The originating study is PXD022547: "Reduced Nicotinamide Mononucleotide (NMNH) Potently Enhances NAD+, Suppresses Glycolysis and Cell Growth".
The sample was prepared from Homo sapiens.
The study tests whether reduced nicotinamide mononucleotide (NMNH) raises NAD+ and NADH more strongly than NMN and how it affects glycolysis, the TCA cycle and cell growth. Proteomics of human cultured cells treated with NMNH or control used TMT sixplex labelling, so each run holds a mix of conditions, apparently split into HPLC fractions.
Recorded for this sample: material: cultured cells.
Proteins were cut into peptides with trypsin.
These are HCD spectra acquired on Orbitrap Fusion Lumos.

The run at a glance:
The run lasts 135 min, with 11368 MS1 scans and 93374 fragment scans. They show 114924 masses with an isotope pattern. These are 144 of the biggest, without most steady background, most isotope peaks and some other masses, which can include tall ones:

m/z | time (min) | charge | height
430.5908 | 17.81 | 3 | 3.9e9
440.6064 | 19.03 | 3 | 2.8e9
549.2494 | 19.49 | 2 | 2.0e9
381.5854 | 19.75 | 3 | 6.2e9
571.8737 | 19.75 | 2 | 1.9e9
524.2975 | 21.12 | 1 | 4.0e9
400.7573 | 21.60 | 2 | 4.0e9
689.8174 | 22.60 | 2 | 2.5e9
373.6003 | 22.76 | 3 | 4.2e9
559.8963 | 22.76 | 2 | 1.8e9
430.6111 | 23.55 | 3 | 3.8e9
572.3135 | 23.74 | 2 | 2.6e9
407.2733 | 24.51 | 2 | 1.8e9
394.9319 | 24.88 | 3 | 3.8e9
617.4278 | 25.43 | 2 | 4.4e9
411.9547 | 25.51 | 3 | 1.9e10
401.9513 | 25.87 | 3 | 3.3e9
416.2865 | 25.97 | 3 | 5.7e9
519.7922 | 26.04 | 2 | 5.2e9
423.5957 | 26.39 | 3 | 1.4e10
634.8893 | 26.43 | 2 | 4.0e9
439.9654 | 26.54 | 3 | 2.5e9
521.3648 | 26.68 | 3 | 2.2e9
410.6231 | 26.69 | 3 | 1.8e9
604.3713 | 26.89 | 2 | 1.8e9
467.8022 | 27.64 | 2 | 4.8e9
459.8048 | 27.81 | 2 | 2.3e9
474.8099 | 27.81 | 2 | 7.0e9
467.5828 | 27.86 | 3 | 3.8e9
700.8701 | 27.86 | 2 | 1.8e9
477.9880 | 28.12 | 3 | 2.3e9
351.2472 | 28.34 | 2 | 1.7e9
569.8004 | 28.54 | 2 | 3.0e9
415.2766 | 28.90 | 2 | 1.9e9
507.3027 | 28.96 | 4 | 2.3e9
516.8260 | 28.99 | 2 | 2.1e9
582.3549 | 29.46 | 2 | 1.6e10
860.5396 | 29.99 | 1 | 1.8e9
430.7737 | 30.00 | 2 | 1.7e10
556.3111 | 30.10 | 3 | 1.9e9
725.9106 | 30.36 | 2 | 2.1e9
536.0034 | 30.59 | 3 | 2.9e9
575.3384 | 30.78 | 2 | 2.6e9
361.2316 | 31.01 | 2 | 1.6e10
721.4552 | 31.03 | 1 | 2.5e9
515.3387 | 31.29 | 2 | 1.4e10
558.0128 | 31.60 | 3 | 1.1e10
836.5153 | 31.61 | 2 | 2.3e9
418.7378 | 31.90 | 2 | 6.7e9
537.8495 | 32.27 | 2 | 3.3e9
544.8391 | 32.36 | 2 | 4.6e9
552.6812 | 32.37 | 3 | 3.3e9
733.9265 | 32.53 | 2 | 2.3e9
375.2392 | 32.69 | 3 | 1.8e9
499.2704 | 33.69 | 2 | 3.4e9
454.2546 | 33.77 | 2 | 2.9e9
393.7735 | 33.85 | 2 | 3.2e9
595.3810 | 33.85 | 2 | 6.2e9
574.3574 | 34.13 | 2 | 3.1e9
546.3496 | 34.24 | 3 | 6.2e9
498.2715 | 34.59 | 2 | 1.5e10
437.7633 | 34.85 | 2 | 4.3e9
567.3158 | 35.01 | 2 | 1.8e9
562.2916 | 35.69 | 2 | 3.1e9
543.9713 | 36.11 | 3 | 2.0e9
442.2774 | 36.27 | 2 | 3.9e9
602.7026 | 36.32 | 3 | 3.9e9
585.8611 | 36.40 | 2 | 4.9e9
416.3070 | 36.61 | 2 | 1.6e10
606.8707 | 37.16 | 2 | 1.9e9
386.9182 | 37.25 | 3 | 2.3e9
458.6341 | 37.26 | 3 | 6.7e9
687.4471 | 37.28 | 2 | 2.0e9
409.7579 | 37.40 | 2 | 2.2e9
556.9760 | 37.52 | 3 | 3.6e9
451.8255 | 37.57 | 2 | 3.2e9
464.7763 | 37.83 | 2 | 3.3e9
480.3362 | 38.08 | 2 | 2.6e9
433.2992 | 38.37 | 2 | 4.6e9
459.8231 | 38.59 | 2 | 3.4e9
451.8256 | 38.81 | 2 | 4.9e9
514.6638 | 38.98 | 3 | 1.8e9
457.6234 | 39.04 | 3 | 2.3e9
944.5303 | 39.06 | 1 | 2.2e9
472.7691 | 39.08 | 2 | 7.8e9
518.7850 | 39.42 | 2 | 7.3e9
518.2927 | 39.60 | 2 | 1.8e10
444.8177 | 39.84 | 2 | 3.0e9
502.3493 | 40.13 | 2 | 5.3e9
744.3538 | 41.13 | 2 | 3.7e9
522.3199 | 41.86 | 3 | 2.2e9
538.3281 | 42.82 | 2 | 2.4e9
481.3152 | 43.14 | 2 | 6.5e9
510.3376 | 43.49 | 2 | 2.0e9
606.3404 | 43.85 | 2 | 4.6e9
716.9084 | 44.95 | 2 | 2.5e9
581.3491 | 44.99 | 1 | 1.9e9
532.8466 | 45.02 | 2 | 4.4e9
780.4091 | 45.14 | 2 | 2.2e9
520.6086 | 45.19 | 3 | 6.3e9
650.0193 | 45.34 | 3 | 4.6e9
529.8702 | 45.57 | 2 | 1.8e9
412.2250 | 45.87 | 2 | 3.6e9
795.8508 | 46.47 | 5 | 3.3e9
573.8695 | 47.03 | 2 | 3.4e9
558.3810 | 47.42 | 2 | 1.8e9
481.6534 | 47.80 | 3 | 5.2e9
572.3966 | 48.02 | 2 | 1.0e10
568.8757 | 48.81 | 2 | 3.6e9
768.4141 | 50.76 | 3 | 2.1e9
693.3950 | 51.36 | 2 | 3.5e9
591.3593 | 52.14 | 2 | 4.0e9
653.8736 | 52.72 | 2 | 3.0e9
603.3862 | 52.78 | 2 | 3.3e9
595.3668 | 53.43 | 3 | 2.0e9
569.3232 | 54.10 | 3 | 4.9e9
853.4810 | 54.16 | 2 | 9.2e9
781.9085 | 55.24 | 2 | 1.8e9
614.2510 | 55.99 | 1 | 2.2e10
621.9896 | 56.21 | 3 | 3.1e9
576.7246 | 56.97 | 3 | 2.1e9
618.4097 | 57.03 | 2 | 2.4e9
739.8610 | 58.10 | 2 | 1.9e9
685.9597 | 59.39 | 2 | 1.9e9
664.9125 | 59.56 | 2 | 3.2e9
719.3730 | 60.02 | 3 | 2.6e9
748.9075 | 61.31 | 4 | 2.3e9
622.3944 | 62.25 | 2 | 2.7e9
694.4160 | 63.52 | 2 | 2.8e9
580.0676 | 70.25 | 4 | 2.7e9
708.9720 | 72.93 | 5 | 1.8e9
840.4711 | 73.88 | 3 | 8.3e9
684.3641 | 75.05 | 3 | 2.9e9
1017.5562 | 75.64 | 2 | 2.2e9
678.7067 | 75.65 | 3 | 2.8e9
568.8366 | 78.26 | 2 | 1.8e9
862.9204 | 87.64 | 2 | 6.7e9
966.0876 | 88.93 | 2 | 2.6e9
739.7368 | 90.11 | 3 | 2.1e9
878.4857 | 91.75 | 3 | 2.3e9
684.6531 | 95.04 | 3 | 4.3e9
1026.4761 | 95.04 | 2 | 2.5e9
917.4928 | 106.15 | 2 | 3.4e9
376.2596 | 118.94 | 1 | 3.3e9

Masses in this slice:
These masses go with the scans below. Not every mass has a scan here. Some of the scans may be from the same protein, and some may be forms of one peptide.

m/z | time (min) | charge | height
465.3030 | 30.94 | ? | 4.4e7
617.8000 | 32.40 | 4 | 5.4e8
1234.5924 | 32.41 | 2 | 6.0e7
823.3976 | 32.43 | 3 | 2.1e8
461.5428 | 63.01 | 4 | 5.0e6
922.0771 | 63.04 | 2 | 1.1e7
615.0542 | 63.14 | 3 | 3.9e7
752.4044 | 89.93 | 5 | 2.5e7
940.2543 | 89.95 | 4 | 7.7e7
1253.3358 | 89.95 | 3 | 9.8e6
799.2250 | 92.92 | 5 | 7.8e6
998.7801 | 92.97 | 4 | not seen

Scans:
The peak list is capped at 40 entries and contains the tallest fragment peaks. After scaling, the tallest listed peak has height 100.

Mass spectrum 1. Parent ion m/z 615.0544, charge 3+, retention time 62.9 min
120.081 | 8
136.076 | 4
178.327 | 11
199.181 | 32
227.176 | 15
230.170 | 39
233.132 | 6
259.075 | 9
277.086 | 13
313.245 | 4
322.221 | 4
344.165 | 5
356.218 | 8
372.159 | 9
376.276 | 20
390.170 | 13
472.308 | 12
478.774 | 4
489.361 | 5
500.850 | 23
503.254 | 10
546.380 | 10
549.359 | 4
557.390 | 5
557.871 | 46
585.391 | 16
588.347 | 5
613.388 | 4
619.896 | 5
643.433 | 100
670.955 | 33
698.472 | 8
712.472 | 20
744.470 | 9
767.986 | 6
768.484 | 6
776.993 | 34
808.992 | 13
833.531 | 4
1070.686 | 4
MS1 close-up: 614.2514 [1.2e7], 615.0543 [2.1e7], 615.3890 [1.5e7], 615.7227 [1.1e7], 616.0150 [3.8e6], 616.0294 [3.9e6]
Candidate peptides:
1) LLEM[Oxidation]ILNK[TMT6plex]PGLK[TMT6plex] | firm, 99%
Protein: Aldo-keto reductase family 1 member C2 (AKR1C2, P52895)
Interpreted peaks:
mz,ion
199.18,a2
227.18,b2
230.17,whole tag
259.08,int EM[Oxidation]-H2O
277.09,int EM[Oxidation]
322.22,y4++
356.22,b3
372.16,int LEM[Oxidation]-H2O
376.28,y1
390.17,int LEM[Oxidation]
472.31,int NK[TMT6plex]
489.36,y2
500.85,y5++
503.25,b4
546.38,y3
549.36,y6-NH3++
557.87,y6++
585.39,int LNK[TMT6plex]
643.43,y4
670.96,y8++
698.47,int ILNK[TMT6plex]
712.47,y9-CH4SO++
744.47,y9++
776.99,y10-CH4SO++
808.99,y10++

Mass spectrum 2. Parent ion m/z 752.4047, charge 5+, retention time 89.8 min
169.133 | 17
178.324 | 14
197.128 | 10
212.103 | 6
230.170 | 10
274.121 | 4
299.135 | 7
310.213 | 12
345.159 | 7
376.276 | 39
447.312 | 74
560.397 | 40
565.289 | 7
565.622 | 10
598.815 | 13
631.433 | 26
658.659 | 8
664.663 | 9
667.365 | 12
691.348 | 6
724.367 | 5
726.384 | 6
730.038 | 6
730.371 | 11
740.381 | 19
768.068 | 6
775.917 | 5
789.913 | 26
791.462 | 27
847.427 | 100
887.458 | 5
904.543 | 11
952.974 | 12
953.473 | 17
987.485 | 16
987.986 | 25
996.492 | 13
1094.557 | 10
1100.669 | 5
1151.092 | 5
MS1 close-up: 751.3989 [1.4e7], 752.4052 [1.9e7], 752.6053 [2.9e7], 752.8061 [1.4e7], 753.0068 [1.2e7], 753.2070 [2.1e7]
Candidate peptides:
1) [TMT6plex]-SALGSHREEPWVDPNSPVLLEDPVLC[Carbamidomethyl]ALAK[TMT6plex] | firm, 99%
Protein: Aldo-keto reductase family 1 member C2 (AKR1C2, P52895) (or a close relative)
Interpreted peaks:
mz,ion
169.13,int PV-CO
197.13,int PV
212.10,int PN
230.17,whole tag
274.12,int LC[Carbamidomethyl]
299.14,int PNS
310.21,int PVL
345.16,int LC[Carbamidomethyl]A
376.28,y1
447.31,y2
560.40,y3
565.29,b13+++
565.62,b13+++ isotope
598.82,b9++
631.43,y4
664.66,b16+++
667.37,int PVLLED
730.04,b18+++
730.37,b18+++ isotope
740.38,b11++
789.91,b12++
791.46,y5
847.43,b13++
904.54,y6
952.97,b15++
953.47,b15++ isotope
987.49,b16-H2O++
987.99,b16-NH3++
996.49,b16++
1094.56,b18++
1100.67,y8
1151.09,b19++

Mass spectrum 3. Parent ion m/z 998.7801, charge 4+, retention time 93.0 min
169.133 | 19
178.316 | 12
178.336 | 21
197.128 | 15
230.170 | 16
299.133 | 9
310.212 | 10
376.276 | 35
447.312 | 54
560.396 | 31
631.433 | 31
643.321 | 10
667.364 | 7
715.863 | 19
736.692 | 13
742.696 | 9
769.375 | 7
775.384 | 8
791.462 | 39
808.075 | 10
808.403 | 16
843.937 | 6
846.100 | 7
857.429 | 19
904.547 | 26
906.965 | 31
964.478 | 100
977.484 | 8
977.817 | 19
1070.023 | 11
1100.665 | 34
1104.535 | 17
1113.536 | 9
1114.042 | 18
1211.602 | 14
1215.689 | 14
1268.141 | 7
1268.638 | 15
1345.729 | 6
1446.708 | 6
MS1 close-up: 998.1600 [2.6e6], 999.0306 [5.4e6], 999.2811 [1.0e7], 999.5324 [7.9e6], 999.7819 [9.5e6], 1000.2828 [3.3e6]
Compared with scan 2, the neutral mass is about 234.10 Da heavier. Shared peaks include that scan's y1, y2, y3, y4, y5, y6 and y8. Moved by the same mass, divided by the ion's charge: scan 2's b9++ to 715.86 (b11++ here), b11++ to 857.43 (b13++ here), b12++ to 906.97 (b14++ here), b13++ to 964.48 (b15++ here), b13+++ to 643.32 (b15+++ here).
Candidate peptides:
1) [TMT6plex]-AYSALGSHREEPWVDPNSPVLLEDPVLC[Carbamidomethyl]ALAK[TMT6plex] | firm, 99%
Protein: Aldo-keto reductase family 1 member C2 (AKR1C2, P52895) (or a close relative)
Interpreted peaks:
mz,ion
169.13,int PV-CO
197.13,int PV
230.17,whole tag
299.13,int PNS
310.21,int PVL
376.28,y1
447.31,y2
560.40,y3
631.43,y4
643.32,b15+++
667.36,int PVLLED
715.86,b11++
742.70,b18+++
791.46,y5
808.08,b20+++
808.40,b20+++ isotope
857.43,b13++
904.55,y6
906.97,b14++
964.48,b15++
1070.02,b17++
1100.67,y8
1104.54,b18-H2O++
1113.54,b18++
1114.04,b18++ isotope
1211.60,b20++
1215.69,y9
1268.14,b21++
1268.64,b21++ isotope
1446.71,b24++

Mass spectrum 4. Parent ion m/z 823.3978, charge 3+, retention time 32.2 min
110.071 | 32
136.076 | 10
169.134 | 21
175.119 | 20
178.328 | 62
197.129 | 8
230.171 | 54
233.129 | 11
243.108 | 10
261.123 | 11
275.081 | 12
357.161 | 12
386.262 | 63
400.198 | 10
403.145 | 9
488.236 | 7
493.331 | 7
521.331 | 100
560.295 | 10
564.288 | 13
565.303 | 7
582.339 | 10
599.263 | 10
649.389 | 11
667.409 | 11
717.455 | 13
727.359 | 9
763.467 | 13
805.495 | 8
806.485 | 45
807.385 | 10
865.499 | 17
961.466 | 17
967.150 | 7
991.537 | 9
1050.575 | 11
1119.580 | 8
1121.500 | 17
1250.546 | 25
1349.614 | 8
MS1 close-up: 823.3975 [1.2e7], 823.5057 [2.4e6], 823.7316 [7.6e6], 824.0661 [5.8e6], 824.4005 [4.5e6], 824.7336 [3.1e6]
Candidate peptides:
1) YK[TMT6plex]PVC[Carbamidomethyl]NQVEC[Carbamidomethyl]HPYFNQR | firm, 99%
Protein: Aldo-keto reductase family 1 member C2 (AKR1C2, P52895) (or a close relative)
Interpreted peaks:
mz,ion
110.07,Imm-H
136.08,Imm-Y
169.13,int PV-CO
175.12,y1
197.13,int PV
230.17,whole tag
233.13,int PY-CO
243.11,int NQ
261.12,int PY
275.08,int C[Carbamidomethyl]N
357.16,int PVC[Carbamidomethyl]
400.20,y3-NH3
403.15,int C[Carbamidomethyl]NQ
493.33,a2
521.33,b2
560.30,b7++
564.29,y4
599.26,int PVC[Carbamidomethyl]NQ
717.46,b4
727.36,y5
807.39,y6-NH3
961.47,y7
991.54,b6
1119.58,b7
1121.50,y8
1250.55,y9
1349.61,y10

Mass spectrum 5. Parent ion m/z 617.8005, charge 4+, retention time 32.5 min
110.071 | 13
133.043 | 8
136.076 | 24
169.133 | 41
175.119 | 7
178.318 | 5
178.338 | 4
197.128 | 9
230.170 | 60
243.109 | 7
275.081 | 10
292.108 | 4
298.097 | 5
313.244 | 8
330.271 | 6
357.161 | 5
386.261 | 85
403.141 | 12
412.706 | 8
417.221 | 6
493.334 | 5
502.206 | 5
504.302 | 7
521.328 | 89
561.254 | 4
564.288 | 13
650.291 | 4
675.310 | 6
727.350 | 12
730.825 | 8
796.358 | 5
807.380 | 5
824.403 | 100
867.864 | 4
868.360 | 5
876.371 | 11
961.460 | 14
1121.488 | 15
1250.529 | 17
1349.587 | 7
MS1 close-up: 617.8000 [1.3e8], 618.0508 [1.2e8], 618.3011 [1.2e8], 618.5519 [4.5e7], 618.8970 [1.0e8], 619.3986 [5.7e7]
Same neutral mass as scan 4, at another charge and at about the same time. Recurring here: that scan's b2, y1, y4, y5, y7, y8, y9 and y10.
Candidate peptides:
1) YK[TMT6plex]PVC[Carbamidomethyl]NQVEC[Carbamidomethyl]HPYFNQR | firm, 99%
Protein: Aldo-keto reductase family 1 member C2 (AKR1C2, P52895) (or a close relative)
Interpreted peaks:
mz,ion
110.07,Imm-H
133.04,Imm-C(cam)
136.08,Imm-Y
169.13,int PV-CO
175.12,y1
197.13,int PV
230.17,whole tag
243.11,int NQ
275.08,int C[Carbamidomethyl]N
298.10,int C[Carbamidomethyl]H
357.16,int PVC[Carbamidomethyl]
403.14,int C[Carbamidomethyl]NQ
412.71,y6++
417.22,y3
493.33,a2
502.21,int VC[Carbamidomethyl]NQ
504.30,b2-NH3
521.33,b2
561.25,y8++
564.29,y4
650.29,int PYFNQ
675.31,y10++
727.35,y5
730.83,y11-NH3++
796.36,y12++
807.38,y6-NH3
824.40,y6
867.86,y13-NH3++
868.36,y13-NH3++ isotope
876.37,y13++
961.46,y7
1121.49,y8
1250.53,y9
1349.59,y10

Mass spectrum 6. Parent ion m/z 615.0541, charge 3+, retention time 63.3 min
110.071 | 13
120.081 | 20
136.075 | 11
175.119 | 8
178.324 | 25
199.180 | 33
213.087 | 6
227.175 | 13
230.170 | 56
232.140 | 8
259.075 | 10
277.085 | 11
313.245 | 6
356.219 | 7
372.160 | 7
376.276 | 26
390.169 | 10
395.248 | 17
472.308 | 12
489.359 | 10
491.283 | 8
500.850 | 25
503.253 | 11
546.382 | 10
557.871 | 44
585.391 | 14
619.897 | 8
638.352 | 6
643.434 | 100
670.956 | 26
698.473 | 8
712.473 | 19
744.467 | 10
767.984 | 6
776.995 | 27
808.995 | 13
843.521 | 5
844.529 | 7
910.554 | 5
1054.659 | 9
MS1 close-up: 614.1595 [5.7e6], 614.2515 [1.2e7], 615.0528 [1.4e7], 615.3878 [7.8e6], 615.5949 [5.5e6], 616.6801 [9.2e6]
Same precursor as scan 1 and at about the same time. Shared peaks include scan 1's y2, y3, y4, y5++, y6++, y8++, y9++ and y10++.
Candidate peptides:
1) LLEM[Oxidation]ILNK[TMT6plex]PGLK[TMT6plex] | firm, 99%
Protein: Aldo-keto reductase family 1 member C2 (AKR1C2, P52895)
Interpreted peaks:
mz,ion
199.18,a2
227.18,b2
230.17,whole tag
259.08,int EM[Oxidation]-H2O
277.09,int EM[Oxidation]
356.22,b3
372.16,int LEM[Oxidation]-H2O
376.28,y1
390.17,int LEM[Oxidation]
472.31,int NK[TMT6plex]
489.36,y2
500.85,y5++
503.25,b4
546.38,y3
557.87,y6++
585.39,int LNK[TMT6plex]
643.43,y4
670.96,y8++
698.47,int ILNK[TMT6plex]
712.47,y9-CH4SO++
744.47,y9++
777.00,y10-CH4SO++
809.00,y10++

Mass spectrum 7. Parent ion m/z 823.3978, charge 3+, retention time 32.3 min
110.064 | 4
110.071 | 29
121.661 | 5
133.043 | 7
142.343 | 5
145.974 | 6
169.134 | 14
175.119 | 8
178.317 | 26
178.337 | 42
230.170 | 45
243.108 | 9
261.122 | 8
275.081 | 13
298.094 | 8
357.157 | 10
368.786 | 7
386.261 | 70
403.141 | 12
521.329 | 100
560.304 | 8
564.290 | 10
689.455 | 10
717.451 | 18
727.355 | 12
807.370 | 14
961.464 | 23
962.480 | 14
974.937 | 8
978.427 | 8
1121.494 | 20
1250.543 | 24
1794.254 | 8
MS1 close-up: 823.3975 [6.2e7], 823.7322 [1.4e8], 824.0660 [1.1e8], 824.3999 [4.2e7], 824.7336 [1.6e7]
The same precursor as scan 4 and at about the same time. The peaks in common include that scan's b2, b4, y1, y4, y5, y7, y8 and y9.
Candidate peptides:
1) YK[TMT6plex]PVC[Carbamidomethyl]NQVEC[Carbamidomethyl]HPYFNQR | firm, 99%
Protein: Aldo-keto reductase family 1 member C2 (AKR1C2, P52895) (or a close relative)
Interpreted peaks:
mz,ion
110.07,Imm-H
133.04,Imm-C(cam)
175.12,y1
230.17,whole tag
243.11,int NQ
261.12,int PY
275.08,int C[Carbamidomethyl]N
357.16,int PVC[Carbamidomethyl]
403.14,int C[Carbamidomethyl]NQ
521.33,b2
564.29,y4
689.46,a4
717.45,b4
727.36,y5
961.46,y7
1121.49,y8
1250.54,y9

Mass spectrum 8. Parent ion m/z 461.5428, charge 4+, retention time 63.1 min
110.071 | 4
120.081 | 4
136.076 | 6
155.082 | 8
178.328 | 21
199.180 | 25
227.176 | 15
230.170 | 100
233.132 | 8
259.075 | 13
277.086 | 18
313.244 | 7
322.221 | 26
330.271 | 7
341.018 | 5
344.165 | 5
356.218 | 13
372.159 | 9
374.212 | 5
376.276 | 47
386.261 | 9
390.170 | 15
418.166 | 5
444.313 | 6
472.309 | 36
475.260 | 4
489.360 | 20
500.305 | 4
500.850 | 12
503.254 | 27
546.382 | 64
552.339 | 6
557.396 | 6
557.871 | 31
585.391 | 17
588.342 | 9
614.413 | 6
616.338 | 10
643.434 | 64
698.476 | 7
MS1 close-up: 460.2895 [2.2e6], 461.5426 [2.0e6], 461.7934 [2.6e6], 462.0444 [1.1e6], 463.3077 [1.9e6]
Same neutral mass as scan 1, at another charge and at about the same time. Shared peaks include scan 1's b4, y1, y2, y3, y4, y4++, y5++ and y6++.
Candidate peptides:
1) LLEM[Oxidation]ILNK[TMT6plex]PGLK[TMT6plex] | firm, 99%
Protein: Aldo-keto reductase family 1 member C2 (AKR1C2, P52895)
Interpreted peaks:
mz,ion
155.08,int PG
199.18,a2
227.18,b2
230.17,whole tag
259.08,int EM[Oxidation]-H2O
277.09,int EM[Oxidation]
322.22,y4++
356.22,b3
372.16,int LEM[Oxidation]-H2O
374.21,int M[Oxidation]IL
376.28,y1
390.17,int LEM[Oxidation]
444.31,int NK[TMT6plex]-CO
472.31,int NK[TMT6plex]
475.26,a4
489.36,y2
500.85,y5++
503.25,b4
546.38,y3
552.34,b5-CH4SO
557.87,y6++
585.39,int LNK[TMT6plex]
588.34,a5
614.41,y7++
616.34,b5
643.43,y4
698.48,int ILNK[TMT6plex]

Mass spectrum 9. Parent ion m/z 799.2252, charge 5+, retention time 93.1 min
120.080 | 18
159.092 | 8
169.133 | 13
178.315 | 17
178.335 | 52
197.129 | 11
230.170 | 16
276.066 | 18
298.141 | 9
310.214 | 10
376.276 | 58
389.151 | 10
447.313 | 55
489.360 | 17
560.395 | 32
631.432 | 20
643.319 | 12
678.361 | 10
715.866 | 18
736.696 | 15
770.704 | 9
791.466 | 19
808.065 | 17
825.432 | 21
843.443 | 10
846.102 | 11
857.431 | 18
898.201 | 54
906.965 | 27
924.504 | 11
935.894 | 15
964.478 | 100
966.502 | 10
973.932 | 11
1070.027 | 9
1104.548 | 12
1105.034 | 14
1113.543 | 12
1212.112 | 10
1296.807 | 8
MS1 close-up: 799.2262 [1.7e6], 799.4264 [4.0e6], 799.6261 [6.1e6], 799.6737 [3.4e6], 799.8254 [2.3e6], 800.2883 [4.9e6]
Same neutral mass as scan 3, in a different charge state and at about the same time. The peaks in common include that scan's b17++, b18++, b20+++, y1, y2, y3, y4 and y5.
Candidate peptides:
1) [TMT6plex]-AYSALGSHREEPWVDPNSPVLLEDPVLC[Carbamidomethyl]ALAK[TMT6plex] | good, 90%
Protein: Aldo-keto reductase family 1 member C2 (AKR1C2, P52895) (or a close relative)
Interpreted peaks:
mz,ion
159.09,Imm-W
169.13,int PV-CO
197.13,int PV
230.17,whole tag
310.21,int PVL
376.28,y1
447.31,y2
560.40,y3
631.43,y4
643.32,b15+++
715.87,b11++
791.47,y5
808.07,b20+++
857.43,b13++
906.97,b14++
964.48,b15++
1070.03,b17++
1105.03,b18-NH3++
1113.54,b18++

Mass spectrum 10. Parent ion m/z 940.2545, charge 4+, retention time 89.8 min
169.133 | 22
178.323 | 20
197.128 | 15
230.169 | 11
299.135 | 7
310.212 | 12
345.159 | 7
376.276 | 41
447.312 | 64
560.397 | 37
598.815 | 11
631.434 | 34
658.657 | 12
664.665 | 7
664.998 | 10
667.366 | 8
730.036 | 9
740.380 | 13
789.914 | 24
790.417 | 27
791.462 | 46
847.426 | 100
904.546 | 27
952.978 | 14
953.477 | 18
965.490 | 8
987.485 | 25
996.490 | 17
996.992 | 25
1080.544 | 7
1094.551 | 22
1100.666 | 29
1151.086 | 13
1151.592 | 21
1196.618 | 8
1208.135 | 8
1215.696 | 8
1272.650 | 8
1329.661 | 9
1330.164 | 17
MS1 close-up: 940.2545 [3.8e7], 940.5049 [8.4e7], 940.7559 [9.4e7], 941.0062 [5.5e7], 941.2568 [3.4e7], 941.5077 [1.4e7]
Same neutral mass as scan 2, in a different charge state and at about the same time. Shared peaks include that scan's b19++, y1, y2, y3, y4, y5, y6 and y8.
Candidate peptides:
1) [TMT6plex]-SALGSHREEPWVDPNSPVLLEDPVLC[Carbamidomethyl]ALAK[TMT6plex] | firm, 99%
Protein: Aldo-keto reductase family 1 member C2 (AKR1C2, P52895) (or a close relative)
Interpreted peaks:
mz,ion
169.13,int PV-CO
197.13,int PV
230.17,whole tag
299.14,int PNS
310.21,int PVL
345.16,int LC[Carbamidomethyl]A
376.28,y1
447.31,y2
560.40,y3
598.82,b9++
631.43,y4
664.67,b16+++
665.00,b16+++ isotope
667.37,int PVLLED
730.04,b18+++
740.38,b11++
789.91,b12++
790.42,b12++ isotope
791.46,y5
847.43,b13++
904.55,y6
952.98,b15++
953.48,b15++ isotope
987.49,b16-H2O++
996.49,b16++
996.99,b16++ isotope
1094.55,b18++
1100.67,y8
1151.09,b19++
1151.59,b19++ isotope
1196.62,b9
1215.70,y9
1329.66,b22++
1330.16,b22++ isotope

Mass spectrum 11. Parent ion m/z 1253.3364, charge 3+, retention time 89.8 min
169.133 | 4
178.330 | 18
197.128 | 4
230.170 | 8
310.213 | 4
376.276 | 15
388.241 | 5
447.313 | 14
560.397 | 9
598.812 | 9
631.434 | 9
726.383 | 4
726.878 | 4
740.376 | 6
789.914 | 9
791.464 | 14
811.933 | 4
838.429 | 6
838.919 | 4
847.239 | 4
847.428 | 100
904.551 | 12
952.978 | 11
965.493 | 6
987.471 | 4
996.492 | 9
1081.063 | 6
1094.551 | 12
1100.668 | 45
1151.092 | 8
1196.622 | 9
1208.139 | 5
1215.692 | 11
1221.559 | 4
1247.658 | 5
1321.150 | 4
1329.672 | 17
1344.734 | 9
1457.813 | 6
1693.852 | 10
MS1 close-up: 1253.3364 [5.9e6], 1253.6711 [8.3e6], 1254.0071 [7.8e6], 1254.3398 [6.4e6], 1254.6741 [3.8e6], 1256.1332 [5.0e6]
The same neutral mass as scan 2, in a different charge state and at about the same time. Shared peaks include that scan's b19++, y1, y2, y3, y4, y5, y6 and y8.
Candidate peptides:
1) [TMT6plex]-SALGSHREEPWVDPNSPVLLEDPVLC[Carbamidomethyl]ALAK[TMT6plex] | firm, 99%
Protein: Aldo-keto reductase family 1 member C2 (AKR1C2, P52895) (or a close relative)
Interpreted peaks:
mz,ion
169.13,int PV-CO
197.13,int PV
230.17,whole tag
310.21,int PVL
376.28,y1
388.24,b2
447.31,y2
560.40,y3
598.81,b9++
631.43,y4
740.38,b11++
789.91,b12++
791.46,y5
838.43,b13-H2O++
838.92,b13-NH3++
847.43,b13++
904.55,y6
952.98,b15++
996.49,b16++
1094.55,b18++
1100.67,y8
1151.09,b19++
1196.62,b9
1215.69,y9
1247.66,p-NH3+++
1321.15,b22-NH3++
1329.67,b22++
1344.73,y10
1457.81,y11
1693.85,b13

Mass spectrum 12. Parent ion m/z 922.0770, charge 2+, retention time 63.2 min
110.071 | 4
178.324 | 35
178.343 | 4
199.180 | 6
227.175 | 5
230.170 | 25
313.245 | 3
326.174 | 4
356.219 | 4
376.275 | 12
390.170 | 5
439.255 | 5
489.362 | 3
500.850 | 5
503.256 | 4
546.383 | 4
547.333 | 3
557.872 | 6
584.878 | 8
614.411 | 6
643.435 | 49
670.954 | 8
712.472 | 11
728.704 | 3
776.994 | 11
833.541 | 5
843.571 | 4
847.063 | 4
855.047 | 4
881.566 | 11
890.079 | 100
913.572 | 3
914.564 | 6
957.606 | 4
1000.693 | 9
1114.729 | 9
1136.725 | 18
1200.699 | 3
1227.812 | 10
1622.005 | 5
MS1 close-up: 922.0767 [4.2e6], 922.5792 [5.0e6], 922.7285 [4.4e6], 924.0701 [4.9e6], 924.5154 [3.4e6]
The same neutral mass as scan 6, in a different charge state and at about the same time. The peaks in common include that scan's b3, b4, y1, y2, y3, y4, y6++ and y8++.
Candidate peptides:
1) LLEM[Oxidation]ILNK[TMT6plex]PGLK[TMT6plex] | firm, 99%
Protein: Aldo-keto reductase family 1 member C2 (AKR1C2, P52895)
Interpreted peaks:
mz,ion
199.18,a2
227.18,b2
230.17,whole tag
356.22,b3
376.28,y1
390.17,int LEM[Oxidation]
439.26,b4-CH4SO
489.36,y2
503.26,b4
546.38,y3
557.87,y6++
614.41,y7++
643.44,y4
670.95,y8++
890.08,p-CH4SO++
913.57,p-NH3++
1000.69,y5
1114.73,y6
1136.73,b8-CH4SO
1227.81,y7

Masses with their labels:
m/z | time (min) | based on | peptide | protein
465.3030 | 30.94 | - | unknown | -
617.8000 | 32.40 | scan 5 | YK[TMT6plex]PVC[Carbamidomethyl]NQVEC[Carbamidomethyl]HPYFNQR | AKR1C2 (or a close relative)
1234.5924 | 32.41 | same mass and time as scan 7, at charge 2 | YK[TMT6plex]PVC[Carbamidomethyl]NQVEC[Carbamidomethyl]HPYFNQR | AKR1C2 (or a close relative)
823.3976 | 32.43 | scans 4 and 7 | YK[TMT6plex]PVC[Carbamidomethyl]NQVEC[Carbamidomethyl]HPYFNQR | AKR1C2 (or a close relative)
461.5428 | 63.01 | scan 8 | LLEM[Oxidation]ILNK[TMT6plex]PGLK[TMT6plex] | AKR1C2
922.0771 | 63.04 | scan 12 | LLEM[Oxidation]ILNK[TMT6plex]PGLK[TMT6plex] | AKR1C2
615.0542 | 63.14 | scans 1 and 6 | LLEM[Oxidation]ILNK[TMT6plex]PGLK[TMT6plex] | AKR1C2
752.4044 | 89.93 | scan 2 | [TMT6plex]-SALGSHREEPWVDPNSPVLLEDPVLC[Carbamidomethyl]ALAK[TMT6plex] | AKR1C2 (or a close relative)
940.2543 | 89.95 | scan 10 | [TMT6plex]-SALGSHREEPWVDPNSPVLLEDPVLC[Carbamidomethyl]ALAK[TMT6plex] | AKR1C2 (or a close relative)
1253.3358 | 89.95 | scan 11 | [TMT6plex]-SALGSHREEPWVDPNSPVLLEDPVLC[Carbamidomethyl]ALAK[TMT6plex] | AKR1C2 (or a close relative)
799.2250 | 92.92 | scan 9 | [TMT6plex]-AYSALGSHREEPWVDPNSPVLLEDPVLC[Carbamidomethyl]ALAK[TMT6plex] | AKR1C2 (or a close relative)
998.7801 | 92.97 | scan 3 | [TMT6plex]-AYSALGSHREEPWVDPNSPVLLEDPVLC[Carbamidomethyl]ALAK[TMT6plex] | AKR1C2 (or a close relative)

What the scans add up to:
- Scans 1, 2, 3, 4, 5, 6, 7, 8, 9, 10, 11 and 12: 4 peptides of Aldo-keto reductase family 1 member C2 (AKR1C2, P52895). These scans cover residues 172-200 and 215-246 of its 323 residues. 3 of the peptides could also come from a close relative.